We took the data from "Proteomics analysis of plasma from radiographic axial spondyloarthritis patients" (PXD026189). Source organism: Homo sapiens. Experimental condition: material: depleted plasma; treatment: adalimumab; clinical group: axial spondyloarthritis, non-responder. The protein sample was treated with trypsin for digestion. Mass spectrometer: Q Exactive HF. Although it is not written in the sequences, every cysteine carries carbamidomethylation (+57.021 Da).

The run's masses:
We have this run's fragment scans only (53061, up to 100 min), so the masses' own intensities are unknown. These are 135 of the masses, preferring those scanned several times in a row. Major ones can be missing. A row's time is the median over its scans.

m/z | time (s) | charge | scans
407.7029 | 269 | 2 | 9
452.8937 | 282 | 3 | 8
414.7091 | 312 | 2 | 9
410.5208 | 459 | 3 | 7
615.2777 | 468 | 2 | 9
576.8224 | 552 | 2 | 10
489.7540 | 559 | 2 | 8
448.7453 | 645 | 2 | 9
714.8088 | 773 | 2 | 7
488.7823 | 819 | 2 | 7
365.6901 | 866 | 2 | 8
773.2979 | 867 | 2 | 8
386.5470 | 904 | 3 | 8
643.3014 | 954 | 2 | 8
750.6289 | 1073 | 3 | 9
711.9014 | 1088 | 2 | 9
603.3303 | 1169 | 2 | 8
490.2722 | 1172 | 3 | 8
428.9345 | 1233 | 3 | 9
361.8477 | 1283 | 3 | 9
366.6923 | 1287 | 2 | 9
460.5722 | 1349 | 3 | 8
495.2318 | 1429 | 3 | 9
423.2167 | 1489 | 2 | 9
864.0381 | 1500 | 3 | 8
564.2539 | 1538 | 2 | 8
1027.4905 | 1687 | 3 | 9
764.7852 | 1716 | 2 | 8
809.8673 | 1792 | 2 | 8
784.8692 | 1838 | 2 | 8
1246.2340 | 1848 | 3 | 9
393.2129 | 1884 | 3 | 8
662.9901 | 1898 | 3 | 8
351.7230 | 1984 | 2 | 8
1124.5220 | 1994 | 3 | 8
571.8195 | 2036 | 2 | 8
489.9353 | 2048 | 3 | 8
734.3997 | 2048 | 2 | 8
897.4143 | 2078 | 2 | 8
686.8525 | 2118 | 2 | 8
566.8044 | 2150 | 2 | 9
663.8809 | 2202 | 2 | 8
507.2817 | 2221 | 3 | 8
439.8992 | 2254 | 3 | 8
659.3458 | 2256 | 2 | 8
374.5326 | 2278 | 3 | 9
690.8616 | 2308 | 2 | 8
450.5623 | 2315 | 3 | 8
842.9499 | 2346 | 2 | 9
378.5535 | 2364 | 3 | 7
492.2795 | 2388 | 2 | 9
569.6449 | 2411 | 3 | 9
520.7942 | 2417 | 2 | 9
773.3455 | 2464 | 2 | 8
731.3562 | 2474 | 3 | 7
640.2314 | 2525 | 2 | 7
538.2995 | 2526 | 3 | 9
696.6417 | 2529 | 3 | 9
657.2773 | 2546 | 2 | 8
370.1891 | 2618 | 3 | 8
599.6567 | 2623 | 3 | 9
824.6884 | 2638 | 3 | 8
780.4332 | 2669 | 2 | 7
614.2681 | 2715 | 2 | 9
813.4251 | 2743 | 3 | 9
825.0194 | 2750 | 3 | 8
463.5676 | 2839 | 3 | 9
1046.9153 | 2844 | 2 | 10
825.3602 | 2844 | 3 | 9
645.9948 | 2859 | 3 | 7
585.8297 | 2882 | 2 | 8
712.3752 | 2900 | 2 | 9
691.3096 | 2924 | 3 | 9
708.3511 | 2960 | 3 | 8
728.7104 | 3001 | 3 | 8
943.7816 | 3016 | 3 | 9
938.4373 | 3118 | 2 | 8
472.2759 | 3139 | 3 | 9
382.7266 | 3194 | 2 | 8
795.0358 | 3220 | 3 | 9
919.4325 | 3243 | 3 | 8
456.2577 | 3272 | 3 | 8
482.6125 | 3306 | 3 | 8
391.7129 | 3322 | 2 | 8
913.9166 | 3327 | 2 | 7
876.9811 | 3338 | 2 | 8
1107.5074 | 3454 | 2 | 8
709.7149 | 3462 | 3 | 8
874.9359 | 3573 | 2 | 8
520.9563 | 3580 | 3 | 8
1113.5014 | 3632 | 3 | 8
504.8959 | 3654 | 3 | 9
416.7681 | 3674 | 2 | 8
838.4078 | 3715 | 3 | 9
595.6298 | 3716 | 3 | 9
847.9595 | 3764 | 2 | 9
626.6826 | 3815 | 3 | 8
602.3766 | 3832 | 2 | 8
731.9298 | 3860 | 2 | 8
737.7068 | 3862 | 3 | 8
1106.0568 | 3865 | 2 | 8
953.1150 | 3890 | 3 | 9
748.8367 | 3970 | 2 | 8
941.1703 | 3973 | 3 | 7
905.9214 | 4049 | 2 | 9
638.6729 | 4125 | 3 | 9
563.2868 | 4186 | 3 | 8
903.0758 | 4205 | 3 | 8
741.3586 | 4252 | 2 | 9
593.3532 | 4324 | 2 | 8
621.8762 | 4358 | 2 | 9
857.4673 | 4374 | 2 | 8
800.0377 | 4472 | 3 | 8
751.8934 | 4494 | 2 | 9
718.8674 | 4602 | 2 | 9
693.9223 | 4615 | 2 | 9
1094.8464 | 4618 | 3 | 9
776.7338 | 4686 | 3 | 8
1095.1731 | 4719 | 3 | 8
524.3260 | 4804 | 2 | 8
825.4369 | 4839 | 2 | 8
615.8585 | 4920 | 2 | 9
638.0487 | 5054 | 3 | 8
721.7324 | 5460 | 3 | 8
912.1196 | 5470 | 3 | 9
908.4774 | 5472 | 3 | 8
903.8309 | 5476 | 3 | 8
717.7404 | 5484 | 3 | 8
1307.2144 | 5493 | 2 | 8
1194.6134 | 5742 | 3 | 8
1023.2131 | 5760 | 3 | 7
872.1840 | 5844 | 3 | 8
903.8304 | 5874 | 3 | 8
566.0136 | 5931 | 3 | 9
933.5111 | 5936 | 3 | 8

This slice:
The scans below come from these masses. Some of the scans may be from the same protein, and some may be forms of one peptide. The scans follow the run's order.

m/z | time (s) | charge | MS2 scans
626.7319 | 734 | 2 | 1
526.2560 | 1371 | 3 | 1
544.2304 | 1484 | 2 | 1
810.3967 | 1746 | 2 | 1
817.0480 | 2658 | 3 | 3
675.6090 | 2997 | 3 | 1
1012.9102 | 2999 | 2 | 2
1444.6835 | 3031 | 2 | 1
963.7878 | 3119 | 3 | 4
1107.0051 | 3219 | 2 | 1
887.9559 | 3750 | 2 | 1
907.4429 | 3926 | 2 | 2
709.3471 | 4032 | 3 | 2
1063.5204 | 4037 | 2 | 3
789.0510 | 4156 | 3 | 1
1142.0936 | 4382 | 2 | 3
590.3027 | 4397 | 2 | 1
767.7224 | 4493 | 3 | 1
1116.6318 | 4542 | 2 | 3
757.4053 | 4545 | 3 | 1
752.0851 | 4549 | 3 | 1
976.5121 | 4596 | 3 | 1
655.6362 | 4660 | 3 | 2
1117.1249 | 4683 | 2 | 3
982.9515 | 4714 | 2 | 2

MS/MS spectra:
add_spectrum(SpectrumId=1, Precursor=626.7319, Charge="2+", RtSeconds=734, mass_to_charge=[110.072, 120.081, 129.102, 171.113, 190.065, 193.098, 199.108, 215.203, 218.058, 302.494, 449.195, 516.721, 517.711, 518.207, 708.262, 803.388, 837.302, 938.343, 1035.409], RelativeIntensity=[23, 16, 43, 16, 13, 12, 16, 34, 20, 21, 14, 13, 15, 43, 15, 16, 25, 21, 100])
Proposed peptides: unknown

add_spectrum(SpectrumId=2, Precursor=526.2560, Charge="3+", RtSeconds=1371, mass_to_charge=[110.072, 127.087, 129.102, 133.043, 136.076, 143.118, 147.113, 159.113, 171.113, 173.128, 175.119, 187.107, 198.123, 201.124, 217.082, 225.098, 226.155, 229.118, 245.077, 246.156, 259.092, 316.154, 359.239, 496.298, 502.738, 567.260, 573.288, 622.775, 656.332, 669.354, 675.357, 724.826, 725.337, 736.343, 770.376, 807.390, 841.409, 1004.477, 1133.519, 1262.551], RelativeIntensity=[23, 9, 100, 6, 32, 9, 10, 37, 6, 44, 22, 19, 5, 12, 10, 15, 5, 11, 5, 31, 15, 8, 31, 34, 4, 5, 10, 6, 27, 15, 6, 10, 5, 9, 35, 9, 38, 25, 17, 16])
Proposed peptides:
1. KSVTEM[+15.9949]QTN[+0.9840]PPAEK | 0.30
Source protein: Period circadian protein homolog 2 (PER2, O15055), if the peptide is right
What each peak is:
y1 +K 147.113
y6 656.332
y11 1262.551
y13²⁺ +SV 724.826
b10 1133.519
b10²⁺ 567.260
y1-H2O 129.102
y11-H2O²⁺ 622.775
b2-H2O 198.123

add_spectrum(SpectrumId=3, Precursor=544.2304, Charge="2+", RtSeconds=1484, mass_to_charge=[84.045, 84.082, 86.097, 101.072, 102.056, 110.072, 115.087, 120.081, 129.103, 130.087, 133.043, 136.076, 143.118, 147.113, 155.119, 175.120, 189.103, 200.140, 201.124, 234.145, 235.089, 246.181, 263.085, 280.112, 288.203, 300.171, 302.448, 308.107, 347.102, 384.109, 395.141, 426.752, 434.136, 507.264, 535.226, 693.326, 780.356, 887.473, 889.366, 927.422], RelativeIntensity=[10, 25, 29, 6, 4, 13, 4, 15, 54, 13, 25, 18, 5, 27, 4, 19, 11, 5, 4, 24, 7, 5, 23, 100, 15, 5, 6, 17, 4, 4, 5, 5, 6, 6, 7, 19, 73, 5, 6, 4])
Proposed peptides:
1. CFSGQ[+0.9840]CISK | 0.95
Source protein: Complement component C7 (C7, P10643)
What each peak is:
y1 +K 147.113
y2 +S 234.145
y4 +CI 507.264
y6 +GQ[+0.9840] 693.326
y7 +S 780.356
y8 +F 927.422
b2 +CF 308.107
b3 +S 395.141
y1-H2O 129.103
y1-NH3 130.087
a1 133.043
a2 280.112
precursor-H2O²⁺ 535.226
internal IS 201.124
internal GQ[+0.9840]C 347.102
internal SGQ[+0.9840]C 434.136
imm. K-NH3 84.082
imm. L/I 86.097
imm. F 120.081

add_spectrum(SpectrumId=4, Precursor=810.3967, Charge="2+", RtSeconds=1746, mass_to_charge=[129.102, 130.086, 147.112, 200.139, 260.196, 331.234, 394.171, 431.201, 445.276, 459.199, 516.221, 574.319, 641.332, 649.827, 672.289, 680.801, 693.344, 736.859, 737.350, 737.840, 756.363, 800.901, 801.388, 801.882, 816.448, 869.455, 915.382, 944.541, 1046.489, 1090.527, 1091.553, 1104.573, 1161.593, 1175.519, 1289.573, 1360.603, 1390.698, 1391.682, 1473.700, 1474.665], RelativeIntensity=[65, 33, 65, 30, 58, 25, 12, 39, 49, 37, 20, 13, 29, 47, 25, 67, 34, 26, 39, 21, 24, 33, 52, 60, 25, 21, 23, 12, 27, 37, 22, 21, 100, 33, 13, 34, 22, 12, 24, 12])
Proposed peptides:
1. FSSHGCKELENALK | 0.99
Source protein: Complement component C7 (C7, P10643)
What each peak is:
y1 +K 147.112
y2 +L 260.196
y3 +A 331.234
y4 +N 445.276
y5 +E 574.319
y7 +EL 816.448
y8 +K 944.541
y9 +C 1104.573
y10 +G 1161.593
y11²⁺ +H 649.827
y12²⁺ +S 693.344
y13²⁺ +S 736.859
b4 459.199
b5 +G 516.221
b10 1175.519
b11 +N 1289.573
b12 +A 1360.603
b12²⁺ 680.801
b13 +L 1473.700
b13²⁺ 737.350
y1-H2O 129.102
y1-NH3 130.086
b8-H2O 915.382
b12-NH3²⁺ 672.289
a4 431.201
precursor-H2O²⁺ 801.388
precursor-NH3²⁺ 801.882

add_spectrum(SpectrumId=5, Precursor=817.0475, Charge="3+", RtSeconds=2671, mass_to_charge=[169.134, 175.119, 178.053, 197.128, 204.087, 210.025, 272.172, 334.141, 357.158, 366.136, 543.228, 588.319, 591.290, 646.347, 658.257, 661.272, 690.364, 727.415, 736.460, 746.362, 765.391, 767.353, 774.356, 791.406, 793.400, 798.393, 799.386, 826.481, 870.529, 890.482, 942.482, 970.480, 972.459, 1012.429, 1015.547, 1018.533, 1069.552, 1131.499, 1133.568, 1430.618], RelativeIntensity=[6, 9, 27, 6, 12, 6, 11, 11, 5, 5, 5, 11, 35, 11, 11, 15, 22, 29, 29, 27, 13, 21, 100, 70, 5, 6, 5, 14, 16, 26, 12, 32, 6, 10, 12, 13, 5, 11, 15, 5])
Proposed peptides:
1. RQECSIPVCGQ[+0.9840]DQVTVAM[+15.9949]TPR | 0.25
2. RQECSIPVCGQDQVTVAM[+15.9949]TPR with an M+1 precursor | 0.15
Source protein: Prothrombin (F2, P00734), if the peptide is right
What each peak is for the first candidate:
y1 +R 175.119
y2 +P 272.172
y5 +AM[+15.9949]T 591.290
y6 +V 690.364
y7 +T 791.406
y8 +V 890.482
y9 +Q 1018.533
y10 +D 1133.568
b5 661.272
b6 +I 774.356
b8 +PV 970.480
y7-CH4SO 727.415
y8-CH4SO 826.481
a6 746.362
a8 942.482
internal PV-CO 169.134
internal PV 197.128
internal PVC 357.158
internal PVCGQ[+0.9840] 543.228

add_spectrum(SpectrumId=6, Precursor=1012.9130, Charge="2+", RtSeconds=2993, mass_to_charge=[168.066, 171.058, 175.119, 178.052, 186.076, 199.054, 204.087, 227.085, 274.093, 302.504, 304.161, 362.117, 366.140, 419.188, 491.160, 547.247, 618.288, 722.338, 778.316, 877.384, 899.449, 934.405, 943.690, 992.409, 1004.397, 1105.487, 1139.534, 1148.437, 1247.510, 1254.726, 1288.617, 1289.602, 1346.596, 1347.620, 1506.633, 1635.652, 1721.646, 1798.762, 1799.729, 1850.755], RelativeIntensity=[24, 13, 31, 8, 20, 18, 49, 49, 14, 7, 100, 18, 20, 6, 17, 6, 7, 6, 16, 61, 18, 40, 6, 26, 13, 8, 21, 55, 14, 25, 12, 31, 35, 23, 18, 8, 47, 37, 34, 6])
Proposed peptides: none found

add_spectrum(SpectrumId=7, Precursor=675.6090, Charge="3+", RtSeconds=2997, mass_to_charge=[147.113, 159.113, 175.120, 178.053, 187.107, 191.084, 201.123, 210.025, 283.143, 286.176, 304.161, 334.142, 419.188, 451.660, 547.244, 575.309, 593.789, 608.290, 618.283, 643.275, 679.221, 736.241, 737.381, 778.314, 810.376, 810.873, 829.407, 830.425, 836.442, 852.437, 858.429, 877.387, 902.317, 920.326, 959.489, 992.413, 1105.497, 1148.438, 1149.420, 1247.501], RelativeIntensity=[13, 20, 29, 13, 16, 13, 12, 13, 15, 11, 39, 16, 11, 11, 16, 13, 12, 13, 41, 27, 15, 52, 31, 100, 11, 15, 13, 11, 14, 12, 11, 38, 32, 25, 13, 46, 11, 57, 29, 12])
Proposed peptides:
1. M[+15.9949]PYE[-18.0106]CGPSLDVCAQDER | 0.80
Source protein: Complement component C7 (C7, P10643), if the peptide is right
What each peak is:
y1 +R 175.120
y2 +E 304.161
y3 +D 419.188
y4 +Q 547.244
y5 +A 618.283
y6 +C 778.314
y7 +V 877.387
y8 +D 992.413
y9 +L 1105.497
b5 679.221
b6 +G 736.241
b8 +PS 920.326
b10 +LD 1148.438
b11 +V 1247.501
b8-H2O 902.317
internal SL 201.123

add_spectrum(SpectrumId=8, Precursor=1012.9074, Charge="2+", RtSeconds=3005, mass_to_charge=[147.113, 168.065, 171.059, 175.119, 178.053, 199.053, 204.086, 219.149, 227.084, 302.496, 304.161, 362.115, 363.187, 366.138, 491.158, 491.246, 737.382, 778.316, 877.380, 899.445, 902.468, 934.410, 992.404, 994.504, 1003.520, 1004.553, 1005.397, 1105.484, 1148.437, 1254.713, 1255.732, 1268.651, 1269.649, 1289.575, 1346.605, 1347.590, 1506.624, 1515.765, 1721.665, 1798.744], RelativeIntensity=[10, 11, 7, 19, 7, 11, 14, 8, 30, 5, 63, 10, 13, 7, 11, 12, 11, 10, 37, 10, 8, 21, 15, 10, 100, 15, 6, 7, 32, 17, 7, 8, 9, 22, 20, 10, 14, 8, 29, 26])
Proposed peptides: unassigned

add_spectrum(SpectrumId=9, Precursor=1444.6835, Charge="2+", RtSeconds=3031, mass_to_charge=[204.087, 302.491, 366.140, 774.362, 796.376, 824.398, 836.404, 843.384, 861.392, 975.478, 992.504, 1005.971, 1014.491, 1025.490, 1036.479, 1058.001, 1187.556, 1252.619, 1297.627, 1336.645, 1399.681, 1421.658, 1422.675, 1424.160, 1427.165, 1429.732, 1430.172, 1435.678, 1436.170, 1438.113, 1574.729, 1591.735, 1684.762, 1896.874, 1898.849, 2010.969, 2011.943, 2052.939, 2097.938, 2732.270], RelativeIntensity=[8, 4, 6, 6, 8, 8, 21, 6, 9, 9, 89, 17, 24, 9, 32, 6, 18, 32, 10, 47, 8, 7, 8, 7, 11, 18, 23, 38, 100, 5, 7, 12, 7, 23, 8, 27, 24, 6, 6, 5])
Proposed peptides:
1. SEGSSVNLSPPLEQCVPDRGQQYQGR | 0.90
Source protein: Prothrombin (F2, P00734)
What each peak is:
y7 836.404
y8 +R 992.504
y13 1591.735
y13²⁺ 796.376
y17²⁺ 1014.491
y18²⁺ +S 1058.001
y24²⁺ 1336.645
b8 774.362
b9 +S 861.392
b13 1297.627
b16 +QCV 1684.762
b18 +PD 1896.874
b19 +R 2052.939
y8-NH3 975.478
y10-NH3 1187.556
y13-NH3 1574.729
y17-NH3 2010.969
y17-NH3²⁺ 1005.971
y18-NH3 2097.938
b9-H2O 843.384
precursor-H2O²⁺ 1435.678
precursor-NH3²⁺ 1436.170

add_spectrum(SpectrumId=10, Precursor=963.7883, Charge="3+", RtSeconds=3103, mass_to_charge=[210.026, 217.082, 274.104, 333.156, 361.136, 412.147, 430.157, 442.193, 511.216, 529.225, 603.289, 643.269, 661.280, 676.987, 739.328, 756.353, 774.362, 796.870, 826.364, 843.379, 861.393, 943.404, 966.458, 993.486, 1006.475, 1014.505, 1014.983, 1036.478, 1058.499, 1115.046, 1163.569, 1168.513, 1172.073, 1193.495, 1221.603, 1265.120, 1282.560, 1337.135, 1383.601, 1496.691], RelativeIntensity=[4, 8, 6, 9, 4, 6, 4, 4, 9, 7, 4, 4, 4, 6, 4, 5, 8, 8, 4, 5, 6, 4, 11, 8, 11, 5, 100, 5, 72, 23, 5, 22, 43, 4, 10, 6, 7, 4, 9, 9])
Proposed peptides:
1. SEGSSVNLSPPLEQCVPDRGQ[+0.9840]QYQGR | 0.30
2. SEGSSVNLSPPLEQCVPDRGQQYQ[+0.9840]GR | 0.30
3. SEGSSVNLSPPLEQCVPDRGQQ[+0.9840]YQGR | 0.25
Source protein: Prothrombin (F2, P00734)
What each peak is for the first candidate:
y8 993.486
y10²⁺ +PD 603.289
y13²⁺ +QCV 796.870
y16²⁺ +PLE 966.458
y17²⁺ +P 1014.983
y18²⁺ +S 1058.499
y19²⁺ +L 1115.046
y20²⁺ +N 1172.073
y21²⁺ +V 1221.603
y22²⁺ +S 1265.120
y24²⁺ +GS 1337.135
b2 +SE 217.082
b3 +G 274.104
b4 +S 361.136
b7 +SVN 661.280
b8 +L 774.362
b9 +S 861.393
y17-NH3²⁺ 1006.475
y20-NH3²⁺ 1163.569
b5-H2O 430.157
b6-H2O 529.225
b7-H2O 643.269
b8-H2O 756.353
b9-H2O 843.379

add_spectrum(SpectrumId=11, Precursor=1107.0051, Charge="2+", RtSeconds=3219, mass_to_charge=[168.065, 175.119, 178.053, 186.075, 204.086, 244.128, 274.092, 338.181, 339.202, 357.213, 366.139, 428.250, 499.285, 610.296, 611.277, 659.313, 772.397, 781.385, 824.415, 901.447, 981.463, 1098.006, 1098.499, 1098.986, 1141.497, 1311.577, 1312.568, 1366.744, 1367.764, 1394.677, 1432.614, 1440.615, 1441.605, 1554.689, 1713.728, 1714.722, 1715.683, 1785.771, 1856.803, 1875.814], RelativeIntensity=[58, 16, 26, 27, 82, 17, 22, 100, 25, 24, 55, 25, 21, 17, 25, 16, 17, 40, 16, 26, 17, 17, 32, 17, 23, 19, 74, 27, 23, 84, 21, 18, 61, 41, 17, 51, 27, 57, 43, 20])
Proposed peptides:
1. DKLAACLEGNCAEGLGTN[+0.9840]YR | 0.99
Source protein: Prothrombin (F2, P00734)
What each peak is:
y1 +R 175.119
y2 +Y 338.181
y5 +GTN[+0.9840] 611.277
y7 +GL 781.385
y9 +AE 981.463
y10 +C 1141.497
y12 +GN 1312.568
y13 +E 1441.605
y14 +L 1554.689
y15 +C 1714.722
y16 +A 1785.771
y17 +A 1856.803
b2 +DK 244.128
b3 +L 357.213
b4 +A 428.250
b5 +A 499.285
b6 +C 659.313
b7 +L 772.397
b8 +E 901.447
b13 1432.614
b18 1875.814
b3-H2O 339.202
precursor-H2O²⁺ 1098.006
precursor-NH3²⁺ 1098.499

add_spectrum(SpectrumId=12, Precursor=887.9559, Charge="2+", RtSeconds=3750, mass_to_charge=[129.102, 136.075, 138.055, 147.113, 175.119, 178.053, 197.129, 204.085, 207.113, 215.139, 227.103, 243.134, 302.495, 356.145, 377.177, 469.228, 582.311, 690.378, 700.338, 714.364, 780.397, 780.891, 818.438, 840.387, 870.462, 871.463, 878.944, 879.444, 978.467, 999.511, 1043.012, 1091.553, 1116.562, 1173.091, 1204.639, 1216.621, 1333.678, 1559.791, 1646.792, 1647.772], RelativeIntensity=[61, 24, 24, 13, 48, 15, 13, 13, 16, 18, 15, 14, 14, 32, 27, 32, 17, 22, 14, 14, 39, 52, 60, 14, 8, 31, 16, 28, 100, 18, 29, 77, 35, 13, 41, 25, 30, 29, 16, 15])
Proposed peptides:
1. KSPQ[+0.9840]ELLCGASLISDR | 0.95
Source protein: Prothrombin (F2, P00734)
What each peak is:
y1 +R 175.119
y3 +SD 377.177
y6 +SLI 690.378
y8 +GA 818.438
y9 +C 978.467
y10 +L 1091.553
y11 +L 1204.639
y12 +E 1333.678
y14²⁺ +PQ[+0.9840] 780.397
y15 +S 1646.792
precursor-H2O²⁺ 878.944
precursor-NH3²⁺ 879.444
internal EL-CO 215.139
internal PQ[+0.9840] 227.103
internal EL 243.134
internal PQ[+0.9840]E 356.145
internal PQ[+0.9840]EL 469.228
internal PQ[+0.9840]ELL 582.311
y14²⁺ isotope 780.891

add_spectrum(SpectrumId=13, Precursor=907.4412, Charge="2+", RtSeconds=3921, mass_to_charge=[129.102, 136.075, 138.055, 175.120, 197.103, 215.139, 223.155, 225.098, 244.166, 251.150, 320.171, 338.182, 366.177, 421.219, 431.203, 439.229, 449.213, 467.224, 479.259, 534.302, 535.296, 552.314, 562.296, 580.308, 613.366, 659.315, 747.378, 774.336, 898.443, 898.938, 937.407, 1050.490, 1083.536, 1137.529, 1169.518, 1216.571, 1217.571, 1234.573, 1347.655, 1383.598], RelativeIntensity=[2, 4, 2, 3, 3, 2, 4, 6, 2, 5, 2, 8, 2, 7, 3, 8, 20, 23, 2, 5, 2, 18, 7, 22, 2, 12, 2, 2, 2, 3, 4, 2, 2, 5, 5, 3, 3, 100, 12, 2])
Proposed peptides:
1. ELSHLPSLYDYSAYR | 0.99
Source protein: Complement component C7 (C7, P10643)
What each peak is:
y1 +R 175.120
y2 +Y 338.182
y5 +YSA 659.315
y6 +D 774.336
y7 +Y 937.407
y8 +L 1050.490
y9 +S 1137.529
y10 +P 1234.573
y11 +L 1347.655
b4 467.224
b5 +L 580.308
y2-H2O 320.171
y10-H2O 1216.571
b4-H2O 449.213
b5-H2O 562.296
a2 215.139
a4 439.229
a5 552.314
precursor-H2O²⁺ 898.443
internal SH-CO 197.103
internal HL-CO 223.155
internal SH 225.098
internal HL 251.150
imm. Y 136.075
precursor-H2O²⁺ isotope 898.938
y10-H2O isotope 1217.571

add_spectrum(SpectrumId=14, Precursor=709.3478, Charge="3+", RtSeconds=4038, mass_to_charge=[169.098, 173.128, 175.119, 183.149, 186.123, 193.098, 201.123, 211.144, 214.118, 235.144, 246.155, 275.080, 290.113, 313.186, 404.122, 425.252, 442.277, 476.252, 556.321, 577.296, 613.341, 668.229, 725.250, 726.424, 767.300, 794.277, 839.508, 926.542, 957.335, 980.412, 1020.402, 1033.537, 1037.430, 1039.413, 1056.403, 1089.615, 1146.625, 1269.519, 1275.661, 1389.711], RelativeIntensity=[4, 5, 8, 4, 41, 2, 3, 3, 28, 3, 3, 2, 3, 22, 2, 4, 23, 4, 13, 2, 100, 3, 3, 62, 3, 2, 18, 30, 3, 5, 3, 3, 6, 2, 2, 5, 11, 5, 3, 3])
Proposed peptides:
1. NVVYTCNEGYSLIGNPVAR | 0.99
Source protein: Complement component C7 (C7, P10643)
What each peak is:
y1 +R 175.119
y2 +A 246.155
y4 +PV 442.277
y5 +N 556.321
y6 +G 613.341
y7 +I 726.424
y8 +L 839.508
y9 +S 926.542
y11 +GY 1146.625
y12 +E 1275.661
y13 +N 1389.711
b2 +NV 214.118
b3 +V 313.186
b4 +Y 476.252
b5 +T 577.296
b8 +CNE 980.412
b9 +G 1037.430
y4-NH3 425.252
b9-NH3 1020.402
b11-H2O 1269.519
a2 186.123
internal SL-CO 173.128
internal SL 201.123
internal CN 275.080
internal CNE 404.122

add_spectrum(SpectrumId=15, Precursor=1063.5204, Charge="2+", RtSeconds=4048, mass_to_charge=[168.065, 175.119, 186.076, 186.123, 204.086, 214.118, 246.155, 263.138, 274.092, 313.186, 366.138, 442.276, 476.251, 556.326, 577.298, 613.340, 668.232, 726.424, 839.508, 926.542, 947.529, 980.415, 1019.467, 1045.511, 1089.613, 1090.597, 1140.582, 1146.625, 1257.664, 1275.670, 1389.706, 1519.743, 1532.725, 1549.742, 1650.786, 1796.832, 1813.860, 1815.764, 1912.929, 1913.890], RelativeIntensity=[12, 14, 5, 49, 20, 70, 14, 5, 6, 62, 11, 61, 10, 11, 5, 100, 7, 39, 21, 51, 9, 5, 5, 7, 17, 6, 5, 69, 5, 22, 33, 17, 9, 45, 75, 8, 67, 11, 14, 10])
The same neutral mass as scan 14, at another charge and at about the same time. Recurring here: that scan's y5, y6, y7, y8, y9, y11, y12 and y13.
Proposed peptides:
1. NVVYTCNEGYSLIGNPVAR | 0.99
Source protein: Complement component C7 (C7, P10643)
What each peak is:
y1 +R 175.119
y2 +A 246.155
y4 +PV 442.276
y5 +N 556.326
y6 +G 613.340
y7 +I 726.424
y8 +L 839.508
y9 +S 926.542
y10 +Y 1089.613
y11 +G 1146.625
y12 +E 1275.670
y13 +N 1389.706
y14 +C 1549.742
y15 +T 1650.786
y16 +Y 1813.860
y17 +V 1912.929
b2 +NV 214.118
b3 +V 313.186
b4 +Y 476.251
b5 +T 577.298
b8 +CNE 980.415
y12-H2O 1257.664
y14-NH3 1532.725
y16-NH3 1796.832
a2 186.123
internal VY 263.138

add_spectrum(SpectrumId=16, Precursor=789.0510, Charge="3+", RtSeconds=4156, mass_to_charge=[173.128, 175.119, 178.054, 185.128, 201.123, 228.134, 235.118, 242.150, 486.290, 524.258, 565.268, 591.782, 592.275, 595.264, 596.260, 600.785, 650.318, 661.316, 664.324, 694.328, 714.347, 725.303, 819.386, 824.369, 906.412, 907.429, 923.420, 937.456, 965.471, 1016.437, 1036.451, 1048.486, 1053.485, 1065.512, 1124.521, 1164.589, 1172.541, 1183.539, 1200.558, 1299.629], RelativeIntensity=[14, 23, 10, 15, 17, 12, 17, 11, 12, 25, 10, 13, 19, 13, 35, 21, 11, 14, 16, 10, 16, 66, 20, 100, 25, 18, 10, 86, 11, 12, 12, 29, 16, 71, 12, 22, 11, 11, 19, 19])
Proposed peptides:
1. ALSKHQ[+0.9840]DFNSAVQLVENFCR with an M+1 precursor | 0.70
Source protein: Prothrombin (F2, P00734), if the peptide is right
What each peak is:
y1 +R 175.119
y4 +NFC 596.260
y5 +E 725.303
y6 +V 824.369
y7 +L 937.456
y8 +Q 1065.512
y9 +V 1164.589
b2 +AL 185.128
b10²⁺ 565.268
b11 +A 1200.558
b11²⁺ 600.785
b12 +V 1299.629
b12²⁺ 650.318
b13²⁺ +Q 714.347
y8-NH3 1048.486
y8-H2O²⁺ 524.258
b11-NH3 1183.539
b11-H2O²⁺ 591.782
b11-NH3²⁺ 592.275
internal LS-CO 173.128
internal LS 201.123
internal VQ 228.134
internal QL 242.150

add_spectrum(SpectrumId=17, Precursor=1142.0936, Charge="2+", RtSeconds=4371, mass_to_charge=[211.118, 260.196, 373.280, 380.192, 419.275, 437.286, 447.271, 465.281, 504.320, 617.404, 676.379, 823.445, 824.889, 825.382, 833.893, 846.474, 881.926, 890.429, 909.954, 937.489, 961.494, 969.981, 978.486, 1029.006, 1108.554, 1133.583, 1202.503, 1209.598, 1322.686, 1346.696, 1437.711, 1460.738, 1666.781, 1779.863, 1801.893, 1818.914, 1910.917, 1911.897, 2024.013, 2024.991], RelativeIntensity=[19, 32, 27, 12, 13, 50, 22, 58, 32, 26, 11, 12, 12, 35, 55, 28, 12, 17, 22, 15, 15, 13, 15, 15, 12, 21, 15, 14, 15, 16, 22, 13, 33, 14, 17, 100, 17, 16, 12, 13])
Proposed peptides:
1. IITHPNFNGNTLDNDIMLIK | 0.99
Source protein: Trypsin (P00761, Sus scrofa), a common contaminant
What each peak is:
y2 +IK 260.196
y3 +L 373.280
y4 +M 504.320
y5 +I 617.404
y7 +ND 846.474
y8 +D 961.494
y12 1346.696
y13 +N 1460.738
y16 +PNF 1818.914
y16²⁺ 909.954
y17²⁺ +H 978.486
y18²⁺ +T 1029.006
b4 465.281
b6 +PN 676.379
b7 +F 823.445
b8 +N 937.489
b10 +GN 1108.554
b11 +T 1209.598
b12 +L 1322.686
b13 +D 1437.711
b15 +ND 1666.781
b15²⁺ 833.893
b16 +I 1779.863
b16²⁺ 890.429
b17 +M 1910.917
b4-H2O 447.271
b15-H2O²⁺ 824.889
b15-NH3²⁺ 825.382
b16-NH3²⁺ 881.926
a4 437.286
precursor-NH3²⁺ 1133.583

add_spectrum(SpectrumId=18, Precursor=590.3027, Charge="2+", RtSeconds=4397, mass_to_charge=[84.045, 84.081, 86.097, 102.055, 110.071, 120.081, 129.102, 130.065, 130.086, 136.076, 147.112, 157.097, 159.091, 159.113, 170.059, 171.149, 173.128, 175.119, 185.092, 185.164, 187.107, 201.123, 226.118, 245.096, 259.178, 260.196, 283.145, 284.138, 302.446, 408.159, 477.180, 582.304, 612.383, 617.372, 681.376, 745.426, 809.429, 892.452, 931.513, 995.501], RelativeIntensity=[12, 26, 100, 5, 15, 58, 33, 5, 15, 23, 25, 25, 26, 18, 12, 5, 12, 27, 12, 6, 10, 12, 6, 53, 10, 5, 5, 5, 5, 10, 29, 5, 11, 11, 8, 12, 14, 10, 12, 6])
Proposed peptides:
1. SPWQVM[+15.9949]LFR | 0.85
Source protein: Prothrombin (F2, P00734)
What each peak is:
y1 +R 175.119
y4 +M[+15.9949]LF 582.304
y5 +V 681.376
y6 +Q 809.429
y7 +W 995.501
b2 +SP 185.092
y4-NH3²⁺ 283.145
y5-CH4SO 617.372
y7-CH4SO 931.513
a2 157.097
internal PW 284.138
imm. Q-NH3 84.045
imm. L/I 86.097
imm. F 120.081
imm. W 159.091

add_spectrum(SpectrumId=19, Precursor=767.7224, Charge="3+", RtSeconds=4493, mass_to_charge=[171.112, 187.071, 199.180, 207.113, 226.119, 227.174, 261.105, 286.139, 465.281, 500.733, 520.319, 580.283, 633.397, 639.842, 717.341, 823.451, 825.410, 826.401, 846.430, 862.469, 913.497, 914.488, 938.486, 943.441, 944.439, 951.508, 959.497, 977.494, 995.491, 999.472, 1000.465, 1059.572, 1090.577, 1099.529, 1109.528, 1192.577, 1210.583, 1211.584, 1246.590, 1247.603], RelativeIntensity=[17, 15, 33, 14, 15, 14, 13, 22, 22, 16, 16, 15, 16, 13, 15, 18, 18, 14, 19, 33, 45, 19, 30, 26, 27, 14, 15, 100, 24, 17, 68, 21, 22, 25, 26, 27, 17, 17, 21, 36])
Proposed peptides:
1. IITHPNFN[+0.9840]GNTLDNDIM[+15.9949]LIK with an M+1 precursor | 0.90
Source protein: Trypsin (P00761, Sus scrofa), a common contaminant
What each peak is:
y4 520.319
y5 +I 633.397
y7 +ND 862.469
y8 +D 977.494
y9 +L 1090.577
b2 +II 227.174
b4 +TH 465.281
b7 +PNF 823.451
b9 +N[+0.9840]G 995.491
b10 +N 1109.528
b11 +T 1210.583
y8-CH4SO 913.497
b11-H2O 1192.577
a2 199.180
b11 isotope 1211.584

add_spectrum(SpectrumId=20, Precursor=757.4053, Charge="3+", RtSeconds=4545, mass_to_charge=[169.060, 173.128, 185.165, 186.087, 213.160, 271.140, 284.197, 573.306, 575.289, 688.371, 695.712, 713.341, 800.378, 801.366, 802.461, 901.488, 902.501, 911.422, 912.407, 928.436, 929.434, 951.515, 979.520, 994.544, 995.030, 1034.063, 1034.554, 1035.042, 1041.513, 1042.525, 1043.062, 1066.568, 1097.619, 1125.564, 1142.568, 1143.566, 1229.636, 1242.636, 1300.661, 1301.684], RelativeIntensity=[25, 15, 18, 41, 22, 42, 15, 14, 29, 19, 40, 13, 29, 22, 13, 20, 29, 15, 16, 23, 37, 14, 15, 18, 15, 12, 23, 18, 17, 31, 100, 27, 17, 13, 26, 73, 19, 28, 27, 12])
Proposed peptides:
1. GQPSVLQVVNLPIVERPVCK with a calcium ion in place of two protons (+37.947 Da) (unlocalised) | 0.40
Source protein: Prothrombin (F2, P00734), if the peptide is right
What each peak is:
y15²⁺ 901.488
y17²⁺ +SV 994.544
y18²⁺ +P 1043.062
y18³⁺ 695.712
b2 +GQ 186.087
y18-H2O²⁺ 1034.063
y18-NH3²⁺ 1034.554
b2-NH3 169.060

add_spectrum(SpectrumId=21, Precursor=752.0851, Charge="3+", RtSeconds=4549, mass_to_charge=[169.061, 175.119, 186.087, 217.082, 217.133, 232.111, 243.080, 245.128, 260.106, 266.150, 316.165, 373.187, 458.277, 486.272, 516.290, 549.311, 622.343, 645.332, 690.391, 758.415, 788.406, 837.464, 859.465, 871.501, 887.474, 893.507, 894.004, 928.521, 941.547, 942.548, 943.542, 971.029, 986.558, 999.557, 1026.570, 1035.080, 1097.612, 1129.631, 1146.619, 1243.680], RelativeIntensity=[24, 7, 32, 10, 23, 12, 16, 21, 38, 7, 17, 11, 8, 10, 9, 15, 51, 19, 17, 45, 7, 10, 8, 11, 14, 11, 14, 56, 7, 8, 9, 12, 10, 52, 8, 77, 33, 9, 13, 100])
Proposed peptides: none found

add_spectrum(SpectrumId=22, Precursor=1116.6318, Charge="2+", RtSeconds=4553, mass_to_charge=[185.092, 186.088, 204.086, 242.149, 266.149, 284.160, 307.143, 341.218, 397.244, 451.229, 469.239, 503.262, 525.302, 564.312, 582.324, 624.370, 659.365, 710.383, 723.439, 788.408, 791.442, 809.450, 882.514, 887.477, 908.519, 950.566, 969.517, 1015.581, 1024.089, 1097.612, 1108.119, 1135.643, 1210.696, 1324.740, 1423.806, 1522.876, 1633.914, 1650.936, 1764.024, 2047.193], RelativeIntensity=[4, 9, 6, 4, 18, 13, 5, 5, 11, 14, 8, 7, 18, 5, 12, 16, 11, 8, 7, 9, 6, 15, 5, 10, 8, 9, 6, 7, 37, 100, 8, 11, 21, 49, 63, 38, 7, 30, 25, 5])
Proposed peptides:
1. GQPSVLQVVNLPIVERPVCK | 0.99
Source protein: Prothrombin (F2, P00734)
What each peak is:
y2 +CK 307.143
y4 +PV 503.262
y5 +R 659.365
y6 +E 788.408
y7 +V 887.477
y9 +PI 1097.612
y10 +L 1210.696
y11 +N 1324.740
y12 +V 1423.806
y13 +V 1522.876
y14 +Q 1650.936
y15 +L 1764.024
y15²⁺ 882.514
y18²⁺ +PSV 1024.089
b2 +GQ 186.088
b5 +PSV 469.239
b6 +L 582.324
b7 +Q 710.383
b8 +V 809.450
b9 +V 908.519
b11 +NL 1135.643
y14-NH3 1633.914
y18-NH3²⁺ 1015.581
b5-H2O 451.229
b6-H2O 564.312
b8-H2O 791.442
precursor-NH3²⁺ 1108.119
internal PS 185.092
internal LQ 242.149
internal PSV-H2O 266.149
internal PSV 284.160
internal VLQ 341.218
internal PSVL 397.244
internal PSVLQ 525.302
internal PSVLQV 624.370

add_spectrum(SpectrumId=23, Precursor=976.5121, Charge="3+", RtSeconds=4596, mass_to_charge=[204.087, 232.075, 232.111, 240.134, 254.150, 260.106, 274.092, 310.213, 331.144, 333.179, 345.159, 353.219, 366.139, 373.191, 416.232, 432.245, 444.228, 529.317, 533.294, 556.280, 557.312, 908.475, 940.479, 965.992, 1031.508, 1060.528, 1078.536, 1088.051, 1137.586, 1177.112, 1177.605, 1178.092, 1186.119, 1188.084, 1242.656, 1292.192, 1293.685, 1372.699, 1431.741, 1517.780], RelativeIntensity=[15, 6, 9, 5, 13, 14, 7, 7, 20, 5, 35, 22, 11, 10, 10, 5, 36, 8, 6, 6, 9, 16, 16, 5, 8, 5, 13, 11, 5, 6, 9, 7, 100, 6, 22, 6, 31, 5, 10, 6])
Proposed peptides:
1. IACVLPVLMDGIQSHPQKPFYTVGEK | 0.99
Source protein: Complement component C7 (C7, P10643)
What each peak is:
y3 +GEK 333.179
y4 +V 432.245
y5 +T 533.294
y8 +PFY 940.479
y11 +PQK 1293.685
y13 +SH 1517.780
y16²⁺ +GIQ 908.475
y17²⁺ +D 965.992
y18²⁺ +M 1031.508
y19²⁺ +L 1088.051
y20²⁺ +V 1137.586
y21²⁺ +P 1186.119
y22²⁺ +L 1242.656
y23²⁺ +V 1292.192
b3 +IAC 345.159
b4 +V 444.228
b5 +L 557.312
y21-H2O²⁺ 1177.112
y21-NH3²⁺ 1177.605
a4 416.232
a5 529.317
internal AC 232.075
internal CV-CO 232.111
internal CV 260.106
internal VLP 310.213
internal ACV 331.144
internal CVL 373.191
internal PVLMD 556.280

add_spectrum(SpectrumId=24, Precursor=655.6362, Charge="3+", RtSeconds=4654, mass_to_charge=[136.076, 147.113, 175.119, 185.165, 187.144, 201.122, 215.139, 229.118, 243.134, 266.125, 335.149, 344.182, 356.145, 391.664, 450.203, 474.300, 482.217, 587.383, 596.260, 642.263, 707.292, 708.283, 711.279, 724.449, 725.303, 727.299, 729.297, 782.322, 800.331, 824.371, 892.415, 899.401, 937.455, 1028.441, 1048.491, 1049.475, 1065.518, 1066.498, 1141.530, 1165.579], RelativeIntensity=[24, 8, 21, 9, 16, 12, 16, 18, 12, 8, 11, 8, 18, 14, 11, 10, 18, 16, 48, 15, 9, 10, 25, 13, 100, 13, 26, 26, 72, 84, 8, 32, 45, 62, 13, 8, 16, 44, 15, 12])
Proposed peptides:
1. HQDFNSAVQ[+0.9840]LVENFCR | 0.99
Source protein: Prothrombin (F2, P00734)
What each peak is:
y1 +R 175.119
y2 +C 335.149
y3 +F 482.217
y4 +N 596.260
y5 +E 725.303
y6 +V 824.371
y7 +L 937.455
y8 +Q[+0.9840] 1066.498
b2 +HQ 266.125
b5 +DFN 642.263
b6 +S 729.297
b7 +A 800.331
b8 +V 899.401
b8²⁺ 450.203
b9 +Q[+0.9840] 1028.441
b10 +L 1141.530
y5-H2O 707.292
y5-NH3 708.283
y8-H2O 1048.491
y8-NH3 1049.475
b6-H2O 711.279
b6-H2O²⁺ 356.145
b7-H2O 782.322
b7-H2O²⁺ 391.664
internal VQ[+0.9840]-CO 201.122
internal Q[+0.9840]L-CO 215.139
internal VQ[+0.9840] 229.118
internal Q[+0.9840]L 243.134

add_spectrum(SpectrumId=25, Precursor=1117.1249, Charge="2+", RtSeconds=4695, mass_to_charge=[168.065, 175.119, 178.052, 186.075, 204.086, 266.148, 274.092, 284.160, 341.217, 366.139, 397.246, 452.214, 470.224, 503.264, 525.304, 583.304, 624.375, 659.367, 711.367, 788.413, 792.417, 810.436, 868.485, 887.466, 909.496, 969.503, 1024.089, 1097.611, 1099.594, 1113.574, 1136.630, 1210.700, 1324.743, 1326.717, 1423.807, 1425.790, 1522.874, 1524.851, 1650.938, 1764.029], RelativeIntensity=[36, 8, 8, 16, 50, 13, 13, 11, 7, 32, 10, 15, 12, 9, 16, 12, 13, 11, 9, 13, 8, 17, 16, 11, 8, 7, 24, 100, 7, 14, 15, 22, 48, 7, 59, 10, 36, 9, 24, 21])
Against scan 22, the neutral mass is about 0.99 Da heavier. Shared peaks include that scan's y9, y10, y11, y12, y13, y14, y15 and y18²⁺. Moved by the same mass: scan 22's b5 to 470.224, b6 to 583.304, b7 to 711.367, b8 to 810.436, b9 to 909.496.
Proposed peptides:
1. GQ[+0.9840]PSVLQVVNLPIVERPVCK | 0.98
Source protein: Prothrombin (F2, P00734)
What each peak is:
y4 503.264
y5 +R 659.367
y6 +E 788.413
y7 +V 887.466
y9 +PI 1097.611
y10 +L 1210.700
y11 +N 1324.743
y12 +V 1423.807
y13 +V 1522.874
y14 +Q 1650.938
y15 +L 1764.029
y18²⁺ +PSV 1024.089
b5 470.224
b6 +L 583.304
b7 +Q 711.367
b8 +V 810.436
b9 +V 909.496
b11 +NL 1136.630
b5-H2O 452.214
b8-H2O 792.417
internal PSV-H2O 266.148
internal PSV 284.160
internal VLQ 341.217
internal PSVL 397.246
internal PSVLQ 525.304
internal PSVLQV 624.375

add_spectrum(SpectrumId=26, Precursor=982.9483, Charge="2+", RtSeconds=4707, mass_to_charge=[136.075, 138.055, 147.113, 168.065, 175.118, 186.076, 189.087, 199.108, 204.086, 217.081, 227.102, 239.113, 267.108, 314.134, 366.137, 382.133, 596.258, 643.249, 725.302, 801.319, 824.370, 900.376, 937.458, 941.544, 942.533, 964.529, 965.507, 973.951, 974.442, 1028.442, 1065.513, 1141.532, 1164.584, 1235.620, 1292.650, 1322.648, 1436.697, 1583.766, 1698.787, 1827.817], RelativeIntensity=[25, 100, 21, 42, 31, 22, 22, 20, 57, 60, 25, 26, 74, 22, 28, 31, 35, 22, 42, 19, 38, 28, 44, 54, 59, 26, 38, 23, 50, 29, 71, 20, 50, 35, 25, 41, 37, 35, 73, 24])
Same neutral mass as scan 24, in a different charge state. A modification may sit on another residue here, which would move the fragments between the two sites. Shared peaks include scan 24's b9, b10, y1, y4, y5, y6 and y7.
Proposed peptides:
1. HQ[+0.9840]DFNSAVQLVENFCR | 0.98
Source protein: Prothrombin (F2, P00734)
What each peak is:
y1 +R 175.118
y4 +NFC 596.258
y5 +E 725.302
y6 +V 824.370
y7 +L 937.458
y8 +Q 1065.513
y9 +V 1164.584
y10 +A 1235.620
y11 +S 1322.648
y12 +N 1436.697
y13 +F 1583.766
y14 +D 1698.787
y15 +Q[+0.9840] 1827.817
b2 +HQ[+0.9840] 267.108
b3 +D 382.133
b5 +FN 643.249
b7 +SA 801.319
b8 +V 900.376
b9 +Q 1028.442
b10 +L 1141.532
a2 239.113
precursor-H2O²⁺ 973.951
precursor-NH3²⁺ 974.442

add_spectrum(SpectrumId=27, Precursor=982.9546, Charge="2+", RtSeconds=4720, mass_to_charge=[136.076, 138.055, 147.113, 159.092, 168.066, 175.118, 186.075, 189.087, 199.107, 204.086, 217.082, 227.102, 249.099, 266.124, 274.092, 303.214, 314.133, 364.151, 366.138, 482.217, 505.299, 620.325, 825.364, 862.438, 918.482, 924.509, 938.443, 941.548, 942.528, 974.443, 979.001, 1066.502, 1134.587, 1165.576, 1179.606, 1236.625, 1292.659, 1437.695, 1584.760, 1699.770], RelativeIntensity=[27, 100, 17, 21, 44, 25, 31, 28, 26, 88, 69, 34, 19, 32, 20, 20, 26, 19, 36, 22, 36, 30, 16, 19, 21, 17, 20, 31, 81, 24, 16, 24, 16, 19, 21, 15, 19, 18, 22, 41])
The same neutral mass as scan 24, in a different charge state. A modification may sit on another residue here, which would move the fragments between the two sites. Recurring here: scan 24's b2, y1, y3 and y8.
Proposed peptides:
1. HQDFNSAVQLVEN[+0.9840]FCR | 0.95
Source protein: Prothrombin (F2, P00734)
What each peak is:
y1 +R 175.118
y3 +FC 482.217
y6 +VEN[+0.9840] 825.364
y7 +L 938.443
y8 +Q 1066.502
y9 +V 1165.576
y10 +A 1236.625
y12 +NS 1437.695
y13 +F 1584.760
y14 +D 1699.770
b2 +HQ 266.124
b2-NH3 249.099
precursor-NH3²⁺ 974.443

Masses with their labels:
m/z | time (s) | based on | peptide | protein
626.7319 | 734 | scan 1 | unassigned | -
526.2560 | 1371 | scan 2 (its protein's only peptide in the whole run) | KSVTEM[+15.9949]QTN[+0.9840]PPAEK (only a guess) | PER2, if the peptide is right (rests on one peptide)
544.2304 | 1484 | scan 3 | CFSGQ[+0.9840]CISK | C7
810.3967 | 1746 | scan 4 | FSSHGCKELENALK | C7
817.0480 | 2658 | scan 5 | RQECSIPVCGQ[+0.9840]DQVTVAM[+15.9949]TPR (only a guess) | F2, if the peptide is right
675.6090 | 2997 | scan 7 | M[+15.9949]PYE[-18.0106]CGPSLDVCAQDER (uncertain) | C7, if the peptide is right
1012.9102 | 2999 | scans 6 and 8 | unassigned | -
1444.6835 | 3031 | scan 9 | SEGSSVNLSPPLEQCVPDRGQQYQGR | F2
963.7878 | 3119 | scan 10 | SEGSSVNLSPPLEQCVPDRGQ[+0.9840]QYQGR (site uncertain) | F2
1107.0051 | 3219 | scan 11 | DKLAACLEGNCAEGLGTN[+0.9840]YR | F2
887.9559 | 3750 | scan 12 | KSPQ[+0.9840]ELLCGASLISDR | F2
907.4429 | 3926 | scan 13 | ELSHLPSLYDYSAYR | C7
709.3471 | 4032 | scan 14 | NVVYTCNEGYSLIGNPVAR | C7
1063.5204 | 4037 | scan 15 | NVVYTCNEGYSLIGNPVAR | C7
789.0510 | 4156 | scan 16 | ALSKHQ[+0.9840]DFNSAVQLVENFCR with an M+1 precursor (uncertain) | F2, if the peptide is right
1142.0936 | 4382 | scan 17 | IITHPNFNGNTLDNDIMLIK | Trypsin (P00761) of Sus scrofa, a contaminant
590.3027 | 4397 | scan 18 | SPWQVM[+15.9949]LFR | F2
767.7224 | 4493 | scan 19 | IITHPNFN[+0.9840]GNTLDNDIM[+15.9949]LIK with an M+1 precursor | Trypsin (P00761) of Sus scrofa, a contaminant
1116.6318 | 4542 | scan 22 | GQPSVLQVVNLPIVERPVCK | F2
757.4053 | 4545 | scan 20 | GQPSVLQVVNLPIVERPVCK and a calcium ion in place of two protons (+37.947 Da), position not fixed by the fragments (only a guess) | F2, if the peptide is right
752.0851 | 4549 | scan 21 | unassigned | -
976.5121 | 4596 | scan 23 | IACVLPVLMDGIQSHPQKPFYTVGEK | C7
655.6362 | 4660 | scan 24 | HQDFNSAVQ[+0.9840]LVENFCR | F2
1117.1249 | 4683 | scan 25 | GQ[+0.9840]PSVLQVVNLPIVERPVCK | F2
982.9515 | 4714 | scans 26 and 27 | HQ[+0.9840]DFNSAVQLVENFCR | F2

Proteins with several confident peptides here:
- Scans 3, 4, 13, 14, 15 and 23: 5 peptides of Complement component C7 (C7, P10643). These scans cover residues 91-99, 279-293, 348-361, 594-612 and 629-654 of its 843 residues. Scan 7 may belong here too.
- Scans 9, 10, 11, 12, 18, 22, 24, 25, 26 and 27: 6 peptides of Prothrombin (F2, P00734). These scans cover residues 98-117, 199-224, 248-263, 375-399 and 518-537 of its 622 residues. Scans 5, 16 and 20 may belong here too.